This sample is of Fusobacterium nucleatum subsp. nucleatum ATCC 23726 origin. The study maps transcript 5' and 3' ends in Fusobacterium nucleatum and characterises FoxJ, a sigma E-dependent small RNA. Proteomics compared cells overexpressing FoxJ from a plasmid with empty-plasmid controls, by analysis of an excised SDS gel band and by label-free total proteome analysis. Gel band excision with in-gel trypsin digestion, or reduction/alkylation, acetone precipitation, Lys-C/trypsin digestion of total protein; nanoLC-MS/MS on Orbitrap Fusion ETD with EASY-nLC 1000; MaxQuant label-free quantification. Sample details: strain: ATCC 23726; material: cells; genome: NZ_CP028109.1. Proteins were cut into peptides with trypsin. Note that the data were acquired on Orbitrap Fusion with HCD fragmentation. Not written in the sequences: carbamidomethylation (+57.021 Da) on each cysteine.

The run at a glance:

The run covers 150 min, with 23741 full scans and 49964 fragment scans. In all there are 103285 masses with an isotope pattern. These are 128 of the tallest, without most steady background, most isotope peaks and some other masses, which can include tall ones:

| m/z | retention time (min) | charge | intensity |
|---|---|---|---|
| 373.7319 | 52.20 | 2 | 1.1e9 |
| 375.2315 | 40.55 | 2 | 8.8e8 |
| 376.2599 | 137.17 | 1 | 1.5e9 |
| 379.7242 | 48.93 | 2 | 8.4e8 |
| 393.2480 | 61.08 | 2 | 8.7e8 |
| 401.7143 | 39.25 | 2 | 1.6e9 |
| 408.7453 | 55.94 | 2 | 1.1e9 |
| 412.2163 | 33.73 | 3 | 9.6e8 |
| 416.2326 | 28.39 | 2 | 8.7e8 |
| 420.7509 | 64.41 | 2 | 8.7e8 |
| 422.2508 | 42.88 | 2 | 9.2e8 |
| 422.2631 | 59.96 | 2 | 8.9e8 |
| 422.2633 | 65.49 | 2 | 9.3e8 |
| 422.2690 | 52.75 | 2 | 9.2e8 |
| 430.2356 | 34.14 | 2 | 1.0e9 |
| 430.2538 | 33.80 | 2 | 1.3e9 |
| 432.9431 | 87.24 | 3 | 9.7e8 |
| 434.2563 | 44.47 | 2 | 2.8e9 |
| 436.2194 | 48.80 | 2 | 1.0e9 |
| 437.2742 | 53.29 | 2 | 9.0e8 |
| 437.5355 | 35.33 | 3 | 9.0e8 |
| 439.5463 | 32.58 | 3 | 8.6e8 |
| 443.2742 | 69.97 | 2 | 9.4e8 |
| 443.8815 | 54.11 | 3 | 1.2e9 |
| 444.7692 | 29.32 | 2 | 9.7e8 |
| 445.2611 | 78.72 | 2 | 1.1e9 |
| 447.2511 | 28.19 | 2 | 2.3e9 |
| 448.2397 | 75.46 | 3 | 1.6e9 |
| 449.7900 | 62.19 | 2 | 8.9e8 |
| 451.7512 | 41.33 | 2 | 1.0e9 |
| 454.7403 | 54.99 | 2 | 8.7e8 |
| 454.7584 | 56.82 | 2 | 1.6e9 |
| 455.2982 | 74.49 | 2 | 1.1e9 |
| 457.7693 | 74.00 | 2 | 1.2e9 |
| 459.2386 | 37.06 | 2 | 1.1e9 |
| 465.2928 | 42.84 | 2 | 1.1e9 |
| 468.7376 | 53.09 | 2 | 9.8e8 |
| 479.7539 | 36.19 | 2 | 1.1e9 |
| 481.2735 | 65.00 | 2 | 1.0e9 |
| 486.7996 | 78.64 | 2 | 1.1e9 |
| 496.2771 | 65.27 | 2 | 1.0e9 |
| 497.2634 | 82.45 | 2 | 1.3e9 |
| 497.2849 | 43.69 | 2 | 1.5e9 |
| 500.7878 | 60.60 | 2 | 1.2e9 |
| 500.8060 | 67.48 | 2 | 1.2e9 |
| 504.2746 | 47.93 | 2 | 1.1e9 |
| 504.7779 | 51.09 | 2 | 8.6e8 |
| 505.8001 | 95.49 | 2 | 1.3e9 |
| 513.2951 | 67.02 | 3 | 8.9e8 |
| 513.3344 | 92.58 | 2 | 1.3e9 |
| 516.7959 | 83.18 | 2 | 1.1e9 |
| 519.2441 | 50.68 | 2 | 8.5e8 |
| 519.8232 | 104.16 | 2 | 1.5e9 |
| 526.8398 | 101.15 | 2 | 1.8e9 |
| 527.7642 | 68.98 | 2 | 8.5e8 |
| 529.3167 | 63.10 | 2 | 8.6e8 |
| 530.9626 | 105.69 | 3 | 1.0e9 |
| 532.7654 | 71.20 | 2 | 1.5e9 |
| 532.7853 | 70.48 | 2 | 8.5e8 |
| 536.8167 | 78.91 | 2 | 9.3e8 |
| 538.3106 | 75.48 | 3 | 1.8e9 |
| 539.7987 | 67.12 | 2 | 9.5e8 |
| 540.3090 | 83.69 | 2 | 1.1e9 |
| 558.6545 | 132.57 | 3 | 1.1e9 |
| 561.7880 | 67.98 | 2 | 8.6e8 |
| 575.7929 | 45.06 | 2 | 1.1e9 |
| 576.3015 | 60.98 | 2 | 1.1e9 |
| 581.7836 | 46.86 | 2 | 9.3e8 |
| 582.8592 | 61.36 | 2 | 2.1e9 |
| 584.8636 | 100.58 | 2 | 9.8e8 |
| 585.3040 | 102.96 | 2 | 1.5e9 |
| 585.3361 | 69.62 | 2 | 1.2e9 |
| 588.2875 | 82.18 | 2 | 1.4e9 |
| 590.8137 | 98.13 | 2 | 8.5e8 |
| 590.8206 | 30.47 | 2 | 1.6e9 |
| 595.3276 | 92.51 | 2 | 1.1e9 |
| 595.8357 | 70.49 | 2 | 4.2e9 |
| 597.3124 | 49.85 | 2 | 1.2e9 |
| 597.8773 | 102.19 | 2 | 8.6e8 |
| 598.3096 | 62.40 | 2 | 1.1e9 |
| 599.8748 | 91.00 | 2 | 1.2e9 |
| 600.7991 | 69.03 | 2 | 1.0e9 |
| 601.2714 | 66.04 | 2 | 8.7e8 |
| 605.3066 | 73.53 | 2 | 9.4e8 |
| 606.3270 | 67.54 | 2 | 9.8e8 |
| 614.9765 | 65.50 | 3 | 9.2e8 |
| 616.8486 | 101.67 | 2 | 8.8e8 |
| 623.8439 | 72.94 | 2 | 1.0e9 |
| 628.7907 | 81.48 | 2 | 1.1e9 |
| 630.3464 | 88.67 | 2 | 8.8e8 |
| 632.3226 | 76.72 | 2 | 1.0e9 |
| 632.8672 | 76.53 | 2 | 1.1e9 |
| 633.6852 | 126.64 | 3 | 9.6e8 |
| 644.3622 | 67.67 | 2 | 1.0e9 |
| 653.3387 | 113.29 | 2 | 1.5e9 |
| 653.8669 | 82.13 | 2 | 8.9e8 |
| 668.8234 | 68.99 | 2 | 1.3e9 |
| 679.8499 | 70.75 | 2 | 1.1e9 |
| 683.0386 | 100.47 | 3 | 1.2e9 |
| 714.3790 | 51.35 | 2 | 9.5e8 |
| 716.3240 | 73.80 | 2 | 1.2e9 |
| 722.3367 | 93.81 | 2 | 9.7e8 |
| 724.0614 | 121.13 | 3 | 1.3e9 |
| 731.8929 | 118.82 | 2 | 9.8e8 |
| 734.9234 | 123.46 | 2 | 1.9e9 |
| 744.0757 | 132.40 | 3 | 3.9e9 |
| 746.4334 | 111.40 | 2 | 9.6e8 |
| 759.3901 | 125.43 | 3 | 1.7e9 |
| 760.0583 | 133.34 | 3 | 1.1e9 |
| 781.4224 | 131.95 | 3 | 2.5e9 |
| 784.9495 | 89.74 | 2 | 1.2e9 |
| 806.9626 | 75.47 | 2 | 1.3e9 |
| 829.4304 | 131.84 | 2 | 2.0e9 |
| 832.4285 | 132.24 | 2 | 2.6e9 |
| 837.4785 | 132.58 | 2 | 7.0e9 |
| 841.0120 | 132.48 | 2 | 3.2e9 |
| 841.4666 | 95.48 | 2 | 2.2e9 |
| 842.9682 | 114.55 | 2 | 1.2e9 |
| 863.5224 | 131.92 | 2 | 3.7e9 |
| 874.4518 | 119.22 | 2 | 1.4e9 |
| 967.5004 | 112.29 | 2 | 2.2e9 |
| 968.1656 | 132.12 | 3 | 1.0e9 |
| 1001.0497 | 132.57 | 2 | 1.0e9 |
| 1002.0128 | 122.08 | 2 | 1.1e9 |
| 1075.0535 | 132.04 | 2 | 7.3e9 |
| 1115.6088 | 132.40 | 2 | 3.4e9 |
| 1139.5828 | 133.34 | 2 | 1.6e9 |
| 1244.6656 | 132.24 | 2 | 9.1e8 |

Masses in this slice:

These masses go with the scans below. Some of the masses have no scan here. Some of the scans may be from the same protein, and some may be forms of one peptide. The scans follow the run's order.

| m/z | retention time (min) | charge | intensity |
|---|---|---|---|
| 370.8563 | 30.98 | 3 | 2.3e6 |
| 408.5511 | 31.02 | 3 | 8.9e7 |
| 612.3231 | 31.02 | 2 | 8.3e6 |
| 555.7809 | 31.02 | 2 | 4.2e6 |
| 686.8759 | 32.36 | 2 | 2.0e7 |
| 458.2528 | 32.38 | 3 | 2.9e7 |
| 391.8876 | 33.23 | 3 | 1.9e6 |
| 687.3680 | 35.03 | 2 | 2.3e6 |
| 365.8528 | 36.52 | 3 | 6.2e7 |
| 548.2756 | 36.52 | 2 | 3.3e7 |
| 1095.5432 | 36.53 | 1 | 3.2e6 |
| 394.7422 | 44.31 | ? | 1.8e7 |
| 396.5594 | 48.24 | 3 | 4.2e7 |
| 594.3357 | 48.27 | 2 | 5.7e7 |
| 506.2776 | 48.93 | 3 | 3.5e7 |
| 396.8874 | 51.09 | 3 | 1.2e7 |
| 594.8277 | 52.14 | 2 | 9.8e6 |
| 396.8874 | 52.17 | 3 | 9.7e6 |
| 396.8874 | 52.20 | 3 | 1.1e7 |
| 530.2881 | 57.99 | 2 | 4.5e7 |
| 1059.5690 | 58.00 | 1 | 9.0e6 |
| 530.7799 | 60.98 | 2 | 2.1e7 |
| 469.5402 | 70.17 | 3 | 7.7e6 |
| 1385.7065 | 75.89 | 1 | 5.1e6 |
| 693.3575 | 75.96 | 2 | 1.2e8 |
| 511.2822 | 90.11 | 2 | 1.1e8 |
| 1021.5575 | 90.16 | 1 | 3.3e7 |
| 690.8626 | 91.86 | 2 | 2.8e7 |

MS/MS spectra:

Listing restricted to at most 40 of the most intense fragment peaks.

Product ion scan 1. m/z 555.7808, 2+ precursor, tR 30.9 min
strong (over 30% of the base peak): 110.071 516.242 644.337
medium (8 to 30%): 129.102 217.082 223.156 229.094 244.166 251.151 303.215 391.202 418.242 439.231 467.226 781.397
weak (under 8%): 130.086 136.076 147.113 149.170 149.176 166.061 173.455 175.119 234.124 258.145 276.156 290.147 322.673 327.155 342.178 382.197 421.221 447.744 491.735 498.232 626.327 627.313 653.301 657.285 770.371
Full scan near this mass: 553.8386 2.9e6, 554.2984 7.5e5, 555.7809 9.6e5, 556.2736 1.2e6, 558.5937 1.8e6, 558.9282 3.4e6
Annotated peaks: H immonium (110.07), y1-H2O (129.10), y1-NH3 (130.09), y1 (147.11), b2 (217.08), internal-LH-CO (223.16), internal-LH (251.15), y2 (303.22), y5²⁺ (322.67), y6-H2O²⁺ (382.20), y6²⁺ (391.20), y3 (418.24), y7-NH3²⁺ (439.23), y7²⁺ (447.74), b4 (467.23), internal-PEDR (498.23), y5-H2O (626.33), y5-NH3 (627.31), y5 (644.34), y6 (781.40)
Best hit: TDLHPEDRK (prob. 0.99)
Protein: 4-hydroxy-3-methylbut-2-enyl diphosphate reductase (ispH, Q8RI52)

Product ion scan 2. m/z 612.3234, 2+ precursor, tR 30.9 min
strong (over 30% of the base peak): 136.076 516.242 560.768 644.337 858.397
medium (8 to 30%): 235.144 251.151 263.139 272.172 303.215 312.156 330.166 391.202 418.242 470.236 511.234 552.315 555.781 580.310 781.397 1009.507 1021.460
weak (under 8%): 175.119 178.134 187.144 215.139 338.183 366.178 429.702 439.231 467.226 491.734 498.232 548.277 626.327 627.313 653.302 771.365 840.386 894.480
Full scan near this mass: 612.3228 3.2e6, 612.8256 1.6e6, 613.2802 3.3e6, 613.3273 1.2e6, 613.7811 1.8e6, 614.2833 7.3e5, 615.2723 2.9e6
Relative to scan 1, this peptide measures about 113.09 Da heavier. The two peak together, so the shorter may have broken off the longer in the ion source. Recurring here: that scan's y2, y3, y5, y6 and y6²⁺. Shifted by that mass: scan 1's b2 to 330.17 (b3 here), b4 to 580.31 (b5 here).
Annotated peaks: a2 (187.14), b2 (215.14), internal-LH (251.15), y2 (303.22), b3-H2O (312.16), b3 (330.17), internal-DLH (366.18), y6²⁺ (391.20), y3 (418.24), y7-NH3²⁺ (439.23), internal-TDLH (467.23), internal-PEDR (498.23), a5 (552.32), y9²⁺ (555.78), b5 (580.31), y5-H2O (626.33), y5-NH3 (627.31), y5 (644.34), y6 (781.40), y7 (894.48), y8 (1009.51)
Best hit: ITDLHPEDRK (prob. 0.99)
Protein: 4-hydroxy-3-methylbut-2-enyl diphosphate reductase (ispH, Q8RI52)

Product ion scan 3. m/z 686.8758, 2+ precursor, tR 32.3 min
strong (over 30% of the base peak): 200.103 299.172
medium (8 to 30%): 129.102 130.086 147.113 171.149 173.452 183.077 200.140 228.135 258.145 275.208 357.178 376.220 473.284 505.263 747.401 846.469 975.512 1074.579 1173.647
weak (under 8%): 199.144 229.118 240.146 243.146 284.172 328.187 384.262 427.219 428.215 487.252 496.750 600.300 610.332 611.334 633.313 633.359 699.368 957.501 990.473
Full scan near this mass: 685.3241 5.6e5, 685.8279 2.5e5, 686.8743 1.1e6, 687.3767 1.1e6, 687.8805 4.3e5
Annotated peaks: y1-H2O (129.10), y1-NH3 (130.09), y1 (147.11), internal-VV-CO (171.15), b2-NH3 (183.08), internal-VV (199.14), b2 (200.10), internal-QV-CO (200.14), internal-QV (228.14), internal-VE (229.12), internal-NK (243.15), y2-NH3 (258.15), b3 (299.17), internal-VVE (328.19), y3 (376.22), y4-H2O (487.25), y4 (505.26), y5 (633.36), y6 (747.40), y7 (846.47), y8-H2O (957.50), y8 (975.51), y9 (1074.58), y10 (1173.65)
Best hit: AQVVEVNKETQK (prob. 0.99)
Protein: 4-hydroxy-3-methylbut-2-enyl diphosphate reductase (ispH, Q8RI52)

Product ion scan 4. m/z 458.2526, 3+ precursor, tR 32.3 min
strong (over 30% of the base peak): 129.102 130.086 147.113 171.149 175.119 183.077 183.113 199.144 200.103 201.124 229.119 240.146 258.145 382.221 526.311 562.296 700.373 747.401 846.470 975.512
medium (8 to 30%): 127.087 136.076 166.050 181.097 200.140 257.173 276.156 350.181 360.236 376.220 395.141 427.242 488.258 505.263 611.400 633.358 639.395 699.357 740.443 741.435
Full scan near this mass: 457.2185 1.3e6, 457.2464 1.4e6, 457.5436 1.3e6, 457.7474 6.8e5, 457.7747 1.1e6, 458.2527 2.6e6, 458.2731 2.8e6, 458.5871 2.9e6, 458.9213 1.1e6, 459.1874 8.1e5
Same neutral mass as scan 3, at another charge and at about the same time. Shared peaks include scan 3's b2, y1, y3, y4, y5, y6, y7 and y8.
Annotated peaks: y1-H2O (129.10), y1-NH3 (130.09), y1 (147.11), b2-NH3 (183.08), b2 (200.10), y2-NH3 (258.15), y3 (376.22), y8²⁺ (488.26), y4 (505.26), y5 (633.36), y6 (747.40), y7 (846.47), y8 (975.51)
Best hit: AQVVEVNKETQK (prob. 0.99)
Protein: 4-hydroxy-3-methylbut-2-enyl diphosphate reductase (ispH, Q8RI52)

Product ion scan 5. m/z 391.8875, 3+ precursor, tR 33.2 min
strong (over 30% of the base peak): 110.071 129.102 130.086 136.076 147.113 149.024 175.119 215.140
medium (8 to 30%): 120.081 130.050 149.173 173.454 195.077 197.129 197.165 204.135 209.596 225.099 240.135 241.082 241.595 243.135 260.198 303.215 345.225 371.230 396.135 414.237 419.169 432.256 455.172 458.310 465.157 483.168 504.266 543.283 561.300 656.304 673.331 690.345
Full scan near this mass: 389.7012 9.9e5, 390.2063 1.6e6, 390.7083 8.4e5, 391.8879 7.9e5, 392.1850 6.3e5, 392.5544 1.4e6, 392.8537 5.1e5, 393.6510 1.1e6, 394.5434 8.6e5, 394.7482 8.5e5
Annotated peaks: y1 (175.12), y2 (303.22), b3 (371.23), y3 (432.26), y4 (561.30), y5 (690.35)
Best hit: KIEIEEEKR (prob. 0.99)
Protein: 4-hydroxy-3-methylbut-2-enyl diphosphate reductase (ispH, Q8RI52)

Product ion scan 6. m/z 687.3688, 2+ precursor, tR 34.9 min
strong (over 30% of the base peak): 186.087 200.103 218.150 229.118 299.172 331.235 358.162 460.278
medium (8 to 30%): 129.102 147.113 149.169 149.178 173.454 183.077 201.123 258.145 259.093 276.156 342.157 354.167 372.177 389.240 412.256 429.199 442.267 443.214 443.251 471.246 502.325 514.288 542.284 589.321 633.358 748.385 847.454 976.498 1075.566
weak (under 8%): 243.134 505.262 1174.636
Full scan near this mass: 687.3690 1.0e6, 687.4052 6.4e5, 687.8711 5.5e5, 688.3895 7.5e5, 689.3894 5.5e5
Compared with scan 3, the neutral mass is about 0.99 Da heavier. The peaks in common include scan 3's b2, b3, y1, y4 and y5. Moved by the same mass: scan 3's y6 to 748.39, y7 to 847.45, y8 to 976.50, y9 to 1075.57, y10 to 1174.64.
Annotated peaks: y1-H2O (129.10), y1 (147.11), b2-NH3 (183.08), b2 (200.10), y2-NH3 (258.15), b3 (299.17), internal-VEVN(+0.98) (443.21), y4 (505.26), y5 (633.36), y6 (748.39), y7 (847.45), y8 (976.50), y9 (1075.57), y10 (1174.64)
Best hit: AQVVEVN(+0.98)KETQK (prob. 0.99)
Protein: 4-hydroxy-3-methylbut-2-enyl diphosphate reductase (ispH, Q8RI52)

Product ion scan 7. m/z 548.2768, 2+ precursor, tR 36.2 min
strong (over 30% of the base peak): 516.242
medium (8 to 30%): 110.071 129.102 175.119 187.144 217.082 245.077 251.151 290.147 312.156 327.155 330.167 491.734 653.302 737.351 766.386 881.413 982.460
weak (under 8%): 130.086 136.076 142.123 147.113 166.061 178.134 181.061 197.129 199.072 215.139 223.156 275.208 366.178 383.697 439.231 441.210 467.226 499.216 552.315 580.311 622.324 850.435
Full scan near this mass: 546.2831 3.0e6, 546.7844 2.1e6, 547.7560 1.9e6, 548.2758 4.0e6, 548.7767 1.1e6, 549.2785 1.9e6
Compared with scan 2, this peptide measures about 128.09 Da lighter. The peaks in common include scan 2's b2, b3 and b5. Moved by the same mass, divided by the ion's charge: scan 2's y2 to 175.12 (y1 here), y3 to 290.15 (y2 here), y5 to 516.24 (y4 here), y6 to 653.30 (y5 here), y6²⁺ to 327.16 (y5²⁺ here).
Annotated peaks: H immonium (110.07), y1 (175.12), a2 (187.14), b2-H2O (197.13), internal-TD-H2O (199.07), b2 (215.14), internal-TD (217.08), internal-LH-CO (223.16), internal-ED (245.08), internal-LH (251.15), y2 (290.15), b3-H2O (312.16), y5²⁺ (327.16), b3 (330.17), internal-DLH (366.18), y6²⁺ (383.70), y7²⁺ (441.21), internal-TDLH (467.23), y8²⁺ (491.73), y4-NH3 (499.22), y4 (516.24), a5 (552.32), b5 (580.31), y5 (653.30), y6 (766.39), y7 (881.41), y8 (982.46)
Best hit: ITDLHPEDR (prob. 0.99)
Protein: 4-hydroxy-3-methylbut-2-enyl diphosphate reductase (ispH, Q8RI52)

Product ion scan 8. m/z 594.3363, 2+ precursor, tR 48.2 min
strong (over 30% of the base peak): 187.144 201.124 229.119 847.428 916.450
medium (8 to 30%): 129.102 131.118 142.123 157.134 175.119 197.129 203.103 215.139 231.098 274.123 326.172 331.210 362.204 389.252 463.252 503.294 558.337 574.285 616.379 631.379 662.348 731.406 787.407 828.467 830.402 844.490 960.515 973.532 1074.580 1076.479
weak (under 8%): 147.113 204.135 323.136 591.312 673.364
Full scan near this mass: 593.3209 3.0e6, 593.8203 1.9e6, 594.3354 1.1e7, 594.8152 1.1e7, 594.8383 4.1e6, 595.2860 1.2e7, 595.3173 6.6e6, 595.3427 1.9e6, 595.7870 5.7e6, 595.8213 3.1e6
Annotated peaks: y1-H2O (129.10), y1 (147.11), a2 (187.14), b2-H2O (197.13), b2 (215.14), b3-H2O (326.17), y3 (389.25), y4 (503.29), y5 (616.38), y6 (731.41), y7 (844.49), y8 (973.53), y9 (1074.58)
Best hit: ITELDLNNKK (prob. 0.99)
Protein: 4-hydroxy-3-methylbut-2-enyl diphosphate reductase (ispH, Q8RI52)
Likely co-fragmented peptide: DIIGQAQTGTGK, charge 2, m/z 594.82; its peaks: y2 (204.14), b2 (229.12), y4 (362.20), y5 (463.25), y6 (591.31), y7 (662.35), y9 (847.43), y10 (960.52)

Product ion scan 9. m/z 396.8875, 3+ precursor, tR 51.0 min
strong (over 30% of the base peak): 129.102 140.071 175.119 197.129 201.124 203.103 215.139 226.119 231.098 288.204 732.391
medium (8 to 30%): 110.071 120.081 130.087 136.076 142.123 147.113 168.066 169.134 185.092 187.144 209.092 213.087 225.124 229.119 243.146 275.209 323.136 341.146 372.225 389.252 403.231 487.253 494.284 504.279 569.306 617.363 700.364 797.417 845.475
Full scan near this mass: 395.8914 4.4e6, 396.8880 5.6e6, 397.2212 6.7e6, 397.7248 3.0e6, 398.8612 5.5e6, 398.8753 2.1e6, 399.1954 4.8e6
Annotated peaks: y1-H2O (129.10), y1-NH3 (130.09), y1 (147.11), a2 (187.14), b2-H2O (197.13), b2 (215.14), y2 (275.21), y3-H2O (372.23), y4-NH3 (487.25), y4 (504.28), y5 (617.36), y6 (732.39), y7 (845.48)
Best hit: ITELDLNDKK (prob. 0.99)
Protein: 4-hydroxy-3-methylbut-2-enyl diphosphate reductase (ispH, Q8RI52) (or a close relative)

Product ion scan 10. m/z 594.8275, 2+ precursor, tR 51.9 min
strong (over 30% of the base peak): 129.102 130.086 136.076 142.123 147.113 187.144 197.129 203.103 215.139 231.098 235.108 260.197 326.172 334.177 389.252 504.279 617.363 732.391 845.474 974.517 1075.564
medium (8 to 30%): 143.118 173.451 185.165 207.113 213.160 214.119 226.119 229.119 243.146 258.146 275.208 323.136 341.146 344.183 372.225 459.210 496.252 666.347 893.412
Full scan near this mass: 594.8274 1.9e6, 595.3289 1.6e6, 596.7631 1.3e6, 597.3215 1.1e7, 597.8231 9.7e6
The same neutral mass as scan 9, at another charge. The peaks in common include scan 9's b2, y1, y2, y4, y5, y6 and y7.
Annotated peaks: y1-H2O (129.10), y1-NH3 (130.09), y1 (147.11), a2 (187.14), b2-H2O (197.13), internal-TE-CO (203.10), b2 (215.14), internal-LD (229.12), internal-TE (231.10), y2 (275.21), b3-H2O (326.17), b3 (344.18), y3-H2O (372.23), internal-TELD (459.21), y4 (504.28), y5 (617.36), y6 (732.39), y7 (845.47), y8 (974.52), y9 (1075.56)
Best hit: ITELDLNDKK (prob. 0.95)
Protein: 4-hydroxy-3-methylbut-2-enyl diphosphate reductase (ispH, Q8RI52) (or a close relative)

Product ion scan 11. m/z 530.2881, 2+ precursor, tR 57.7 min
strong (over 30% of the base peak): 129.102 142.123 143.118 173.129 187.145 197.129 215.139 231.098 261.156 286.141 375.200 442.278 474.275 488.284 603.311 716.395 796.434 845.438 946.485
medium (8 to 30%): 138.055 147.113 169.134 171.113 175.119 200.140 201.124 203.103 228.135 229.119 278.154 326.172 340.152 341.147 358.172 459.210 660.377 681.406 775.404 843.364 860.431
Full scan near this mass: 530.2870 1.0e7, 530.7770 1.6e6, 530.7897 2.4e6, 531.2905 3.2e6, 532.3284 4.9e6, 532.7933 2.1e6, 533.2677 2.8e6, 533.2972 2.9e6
Against scan 8, this peptide measures about 128.10 Da lighter. Recurring here: scan 8's b2 and y1. Shifted by that mass: scan 8's y3 to 261.16 (y2 here), y4 to 375.20 (y3 here), y5 to 488.28 (y4 here), y6 to 603.31 (y5 here), y7 to 716.40 (y6 here).
Annotated peaks: y1-H2O (129.10), y1 (147.11), a2 (187.15), b2-H2O (197.13), internal-LN-CO (200.14), internal-LD-CO (201.12), internal-TE-CO (203.10), b2 (215.14), internal-LN (228.14), internal-LD (229.12), internal-TE (231.10), y2 (261.16), b3-H2O (326.17), y3-NH3 (358.17), y3 (375.20), internal-TELD (459.21), y4 (488.28), y5 (603.31), y6 (716.40), y7 (845.44), y8 (946.49)
Best hit: ITELDLNNK (prob. 0.99)
Protein: 4-hydroxy-3-methylbut-2-enyl diphosphate reductase (ispH, Q8RI52)

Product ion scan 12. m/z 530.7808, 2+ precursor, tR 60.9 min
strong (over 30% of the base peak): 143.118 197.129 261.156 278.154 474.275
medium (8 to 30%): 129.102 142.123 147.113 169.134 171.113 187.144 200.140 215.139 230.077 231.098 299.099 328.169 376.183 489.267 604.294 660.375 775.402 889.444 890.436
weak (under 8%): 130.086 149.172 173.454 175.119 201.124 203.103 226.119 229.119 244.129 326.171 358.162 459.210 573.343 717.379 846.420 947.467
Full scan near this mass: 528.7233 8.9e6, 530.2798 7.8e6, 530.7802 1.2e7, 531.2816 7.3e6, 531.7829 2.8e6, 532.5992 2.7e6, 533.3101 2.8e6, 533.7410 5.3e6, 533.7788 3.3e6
Relative to scan 10, the neutral mass is about 128.09 Da lighter. The peaks in common include scan 10's b2 and y1. Moved by the same mass: that scan's y4 to 376.18 (y3 here), y5 to 489.27 (y4 here), y6 to 604.29 (y5 here), y7 to 717.38 (y6 here), y8 to 846.42 (y7 here).
Annotated peaks: y1-H2O (129.10), y1-NH3 (130.09), y1 (147.11), a2 (187.14), b2-H2O (197.13), b2 (215.14), y2-H2O (244.13), b3-H2O (326.17), internal-ELD (358.16), y3 (376.18), internal-TELD (459.21), y4 (489.27), y5 (604.29), y6 (717.38), y7 (846.42), y8 (947.47)
Best hit: ITELDLNDK (prob. 0.98)
Protein: 4-hydroxy-3-methylbut-2-enyl diphosphate reductase (ispH, Q8RI52) (or a close relative)
Likely co-fragmented peptide: GINDSVPVMK, charge 2, m/z 530.28; its peaks: b2 (171.11), y2 (278.15), y4 (474.28), y5 (573.34), y6 (660.38), y7 (775.40), y8 (889.44)

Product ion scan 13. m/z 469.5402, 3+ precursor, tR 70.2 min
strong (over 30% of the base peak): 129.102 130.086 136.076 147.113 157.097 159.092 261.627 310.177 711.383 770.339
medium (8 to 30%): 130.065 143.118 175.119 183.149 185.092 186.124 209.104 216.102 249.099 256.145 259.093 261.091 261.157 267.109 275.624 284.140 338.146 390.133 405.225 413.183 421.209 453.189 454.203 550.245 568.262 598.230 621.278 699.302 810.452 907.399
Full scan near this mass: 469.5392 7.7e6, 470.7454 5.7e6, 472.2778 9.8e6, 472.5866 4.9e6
Annotated peaks: y1-H2O (129.10), y1-NH3 (130.09), Y immonium (136.08), y1 (147.11), a2 (157.10), W immonium (159.09), b2 (185.09), internal-HA (209.10), internal-EH-H2O (249.10), internal-PW-CO (256.15), internal-EE (259.09), internal-ME (261.09), internal-EH (267.11), internal-PW (284.14), y2 (310.18), internal-EHA (338.15), internal-MEE (390.13), internal-PWE (413.18), y3-H2O (421.21), internal-WEH (453.19), y7²⁺ (454.20), y4-H2O (550.25), y4 (568.26), internal-PWEHA (621.28), y5 (699.30), y6 (770.34), y7 (907.40)
Best hit: SPWEHAMEEYK (prob. 0.99)
Protein: 4-hydroxy-3-methylbut-2-enyl diphosphate reductase (ispH, Q8RI52)

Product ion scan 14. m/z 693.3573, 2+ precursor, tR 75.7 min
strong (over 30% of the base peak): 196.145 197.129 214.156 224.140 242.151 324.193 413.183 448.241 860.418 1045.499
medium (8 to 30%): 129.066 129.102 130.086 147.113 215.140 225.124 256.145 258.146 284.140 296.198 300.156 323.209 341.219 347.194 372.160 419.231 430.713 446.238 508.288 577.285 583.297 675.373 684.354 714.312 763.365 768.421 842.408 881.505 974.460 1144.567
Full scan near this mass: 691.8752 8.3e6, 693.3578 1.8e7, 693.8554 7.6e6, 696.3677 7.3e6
Annotated peaks: y1-H2O (129.10), y1-NH3 (130.09), y1 (147.11), a2 (214.16), b2-H2O (224.14), b2-NH3 (225.12), b2 (242.15), internal-PW-CO (256.15), y2-H2O (258.15), internal-PW (284.14), b3-H2O (323.21), b3-NH3 (324.19), b3 (341.22), y3 (347.19), internal-PWE (413.18), y7²⁺ (430.71), y4 (448.24), b5-H2O (508.29), y5 (577.29), p-H2O²⁺ (684.35), internal-PWETAE (714.31), y6 (763.37), y7-H2O (842.41), y7 (860.42), y8 (974.46), y9 (1045.50), y10 (1144.57)
Best hit: QLVANPWETAEK (prob. 0.99)
Protein: 4-hydroxy-3-methylbut-2-enyl diphosphate reductase (ispH, Q8RI52)

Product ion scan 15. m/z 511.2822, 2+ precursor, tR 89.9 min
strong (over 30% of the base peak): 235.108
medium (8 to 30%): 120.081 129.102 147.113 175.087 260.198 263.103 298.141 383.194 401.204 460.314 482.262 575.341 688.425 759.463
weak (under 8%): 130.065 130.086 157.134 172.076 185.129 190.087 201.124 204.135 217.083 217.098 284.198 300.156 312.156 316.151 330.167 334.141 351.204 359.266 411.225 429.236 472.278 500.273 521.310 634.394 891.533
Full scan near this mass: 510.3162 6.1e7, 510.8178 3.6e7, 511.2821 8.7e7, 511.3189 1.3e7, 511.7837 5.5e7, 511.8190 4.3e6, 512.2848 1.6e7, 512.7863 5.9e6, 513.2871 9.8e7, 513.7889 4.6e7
Annotated peaks: F immonium (120.08), y1-H2O (129.10), y1-NH3 (130.09), y1 (147.11), internal-AI-CO (157.13), internal-AI (185.13), internal-TV (201.12), internal-DT (217.08), a2 (235.11), y2 (260.20), b2 (263.10), internal-DTV-H2O (298.14), internal-AID (300.16), internal-IDT-H2O (312.16), internal-DTV (316.15), internal-IDT (330.17), b3 (334.14), y3 (359.27), internal-AIDT (401.20), internal-IDTV (429.24), y4 (460.31), y5 (575.34), y6 (688.43), y7 (759.46)
Best hit: DFAIDTVIK (prob. 0.99)
Protein: 4-hydroxy-3-methylbut-2-enyl diphosphate reductase (ispH, Q8RI52)
Likely co-fragmented peptide: KSGILGLFGK, charge 2, m/z 510.32; its peaks: y2 (204.14), y3 (351.20), y5 (521.31), y6 (634.39), y9 (891.53)

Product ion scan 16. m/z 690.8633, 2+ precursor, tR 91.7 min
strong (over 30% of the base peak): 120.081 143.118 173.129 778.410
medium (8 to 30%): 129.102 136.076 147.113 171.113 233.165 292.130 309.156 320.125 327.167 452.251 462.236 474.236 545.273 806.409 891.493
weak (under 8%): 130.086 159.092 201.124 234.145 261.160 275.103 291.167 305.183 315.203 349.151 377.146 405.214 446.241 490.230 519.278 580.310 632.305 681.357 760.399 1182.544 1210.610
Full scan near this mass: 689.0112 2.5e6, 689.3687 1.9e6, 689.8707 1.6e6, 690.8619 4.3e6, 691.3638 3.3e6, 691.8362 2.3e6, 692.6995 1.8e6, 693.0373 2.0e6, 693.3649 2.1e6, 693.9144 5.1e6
Annotated peaks: F immonium (120.08), y1-H2O (129.10), y1-NH3 (130.09), a2 (143.12), y1 (147.11), b2 (171.11), internal-FI-CO (233.17), y2 (234.15), internal-FI (261.16), y3 (305.18), internal-PTQ-H2O (309.16), internal-DGF (320.13), internal-PTQ (327.17), y4 (452.25), a5 (462.24), internal-PTQF (474.24), b5 (490.23), internal-PTQFA (545.27), y5 (580.31), internal-PTQFAS (632.31), y6 (681.36), y7-H2O (760.40), y7 (778.41), y8 (891.49), y11 (1210.61)
Best hit: GIDGFIPTQFASK (prob. 0.99)
Protein: 4-hydroxy-3-methylbut-2-enyl diphosphate reductase (ispH, Q8RI52)

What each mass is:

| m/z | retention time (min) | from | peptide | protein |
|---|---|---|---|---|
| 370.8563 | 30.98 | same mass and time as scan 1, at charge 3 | TDLHPEDRK | ispH |
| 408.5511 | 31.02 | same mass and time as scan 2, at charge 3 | ITDLHPEDRK | ispH |
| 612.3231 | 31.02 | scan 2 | ITDLHPEDRK | ispH |
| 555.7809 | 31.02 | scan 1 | TDLHPEDRK | ispH |
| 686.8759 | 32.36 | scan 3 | AQVVEVNKETQK | ispH |
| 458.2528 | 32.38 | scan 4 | AQVVEVNKETQK | ispH |
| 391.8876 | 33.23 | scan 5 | KIEIEEEKR | ispH |
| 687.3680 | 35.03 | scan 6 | AQVVEVN(+0.98)KETQK | ispH |
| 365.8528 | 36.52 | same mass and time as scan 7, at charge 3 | ITDLHPEDR | ispH |
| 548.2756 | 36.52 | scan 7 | ITDLHPEDR | ispH |
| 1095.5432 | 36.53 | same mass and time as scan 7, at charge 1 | ITDLHPEDR | ispH |
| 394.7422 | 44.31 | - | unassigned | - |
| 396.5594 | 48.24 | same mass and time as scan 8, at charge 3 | ITELDLNNKK | ispH |
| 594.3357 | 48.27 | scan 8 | ITELDLNNKK | ispH |
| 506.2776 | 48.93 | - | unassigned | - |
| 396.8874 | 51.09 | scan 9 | ITELDLNDKK | ispH (or a close relative) |
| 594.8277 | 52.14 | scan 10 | ITELDLNDKK | ispH (or a close relative) |
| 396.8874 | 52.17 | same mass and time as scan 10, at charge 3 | ITELDLNDKK | ispH (or a close relative) |
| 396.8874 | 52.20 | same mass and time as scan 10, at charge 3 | ITELDLNDKK | ispH (or a close relative) |
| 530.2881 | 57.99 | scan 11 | ITELDLNNK | ispH |
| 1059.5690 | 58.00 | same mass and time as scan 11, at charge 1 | ITELDLNNK | ispH |
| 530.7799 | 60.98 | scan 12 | ITELDLNDK | ispH (or a close relative) |
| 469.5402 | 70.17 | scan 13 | SPWEHAMEEYK | ispH |
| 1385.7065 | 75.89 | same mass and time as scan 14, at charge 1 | QLVANPWETAEK | ispH |
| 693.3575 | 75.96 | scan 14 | QLVANPWETAEK | ispH |
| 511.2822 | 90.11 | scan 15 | DFAIDTVIK | ispH |
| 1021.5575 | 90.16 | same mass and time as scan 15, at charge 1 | DFAIDTVIK | ispH |
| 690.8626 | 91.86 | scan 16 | GIDGFIPTQFASK | ispH |

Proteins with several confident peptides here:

- Scans 1, 2, 3, 4, 5, 6, 7, 8, 9, 10, 11, 12, 13, 14, 15 and 16: 13 peptides of 4-hydroxy-3-methylbut-2-enyl diphosphate reductase (ispH, Q8RI52). These scans cover residues 617-626, 633-653, 701-710, 721-731, 755-767, 785-796 and 803-811 of its 827 residues. 2 of the peptides could also come from a close relative.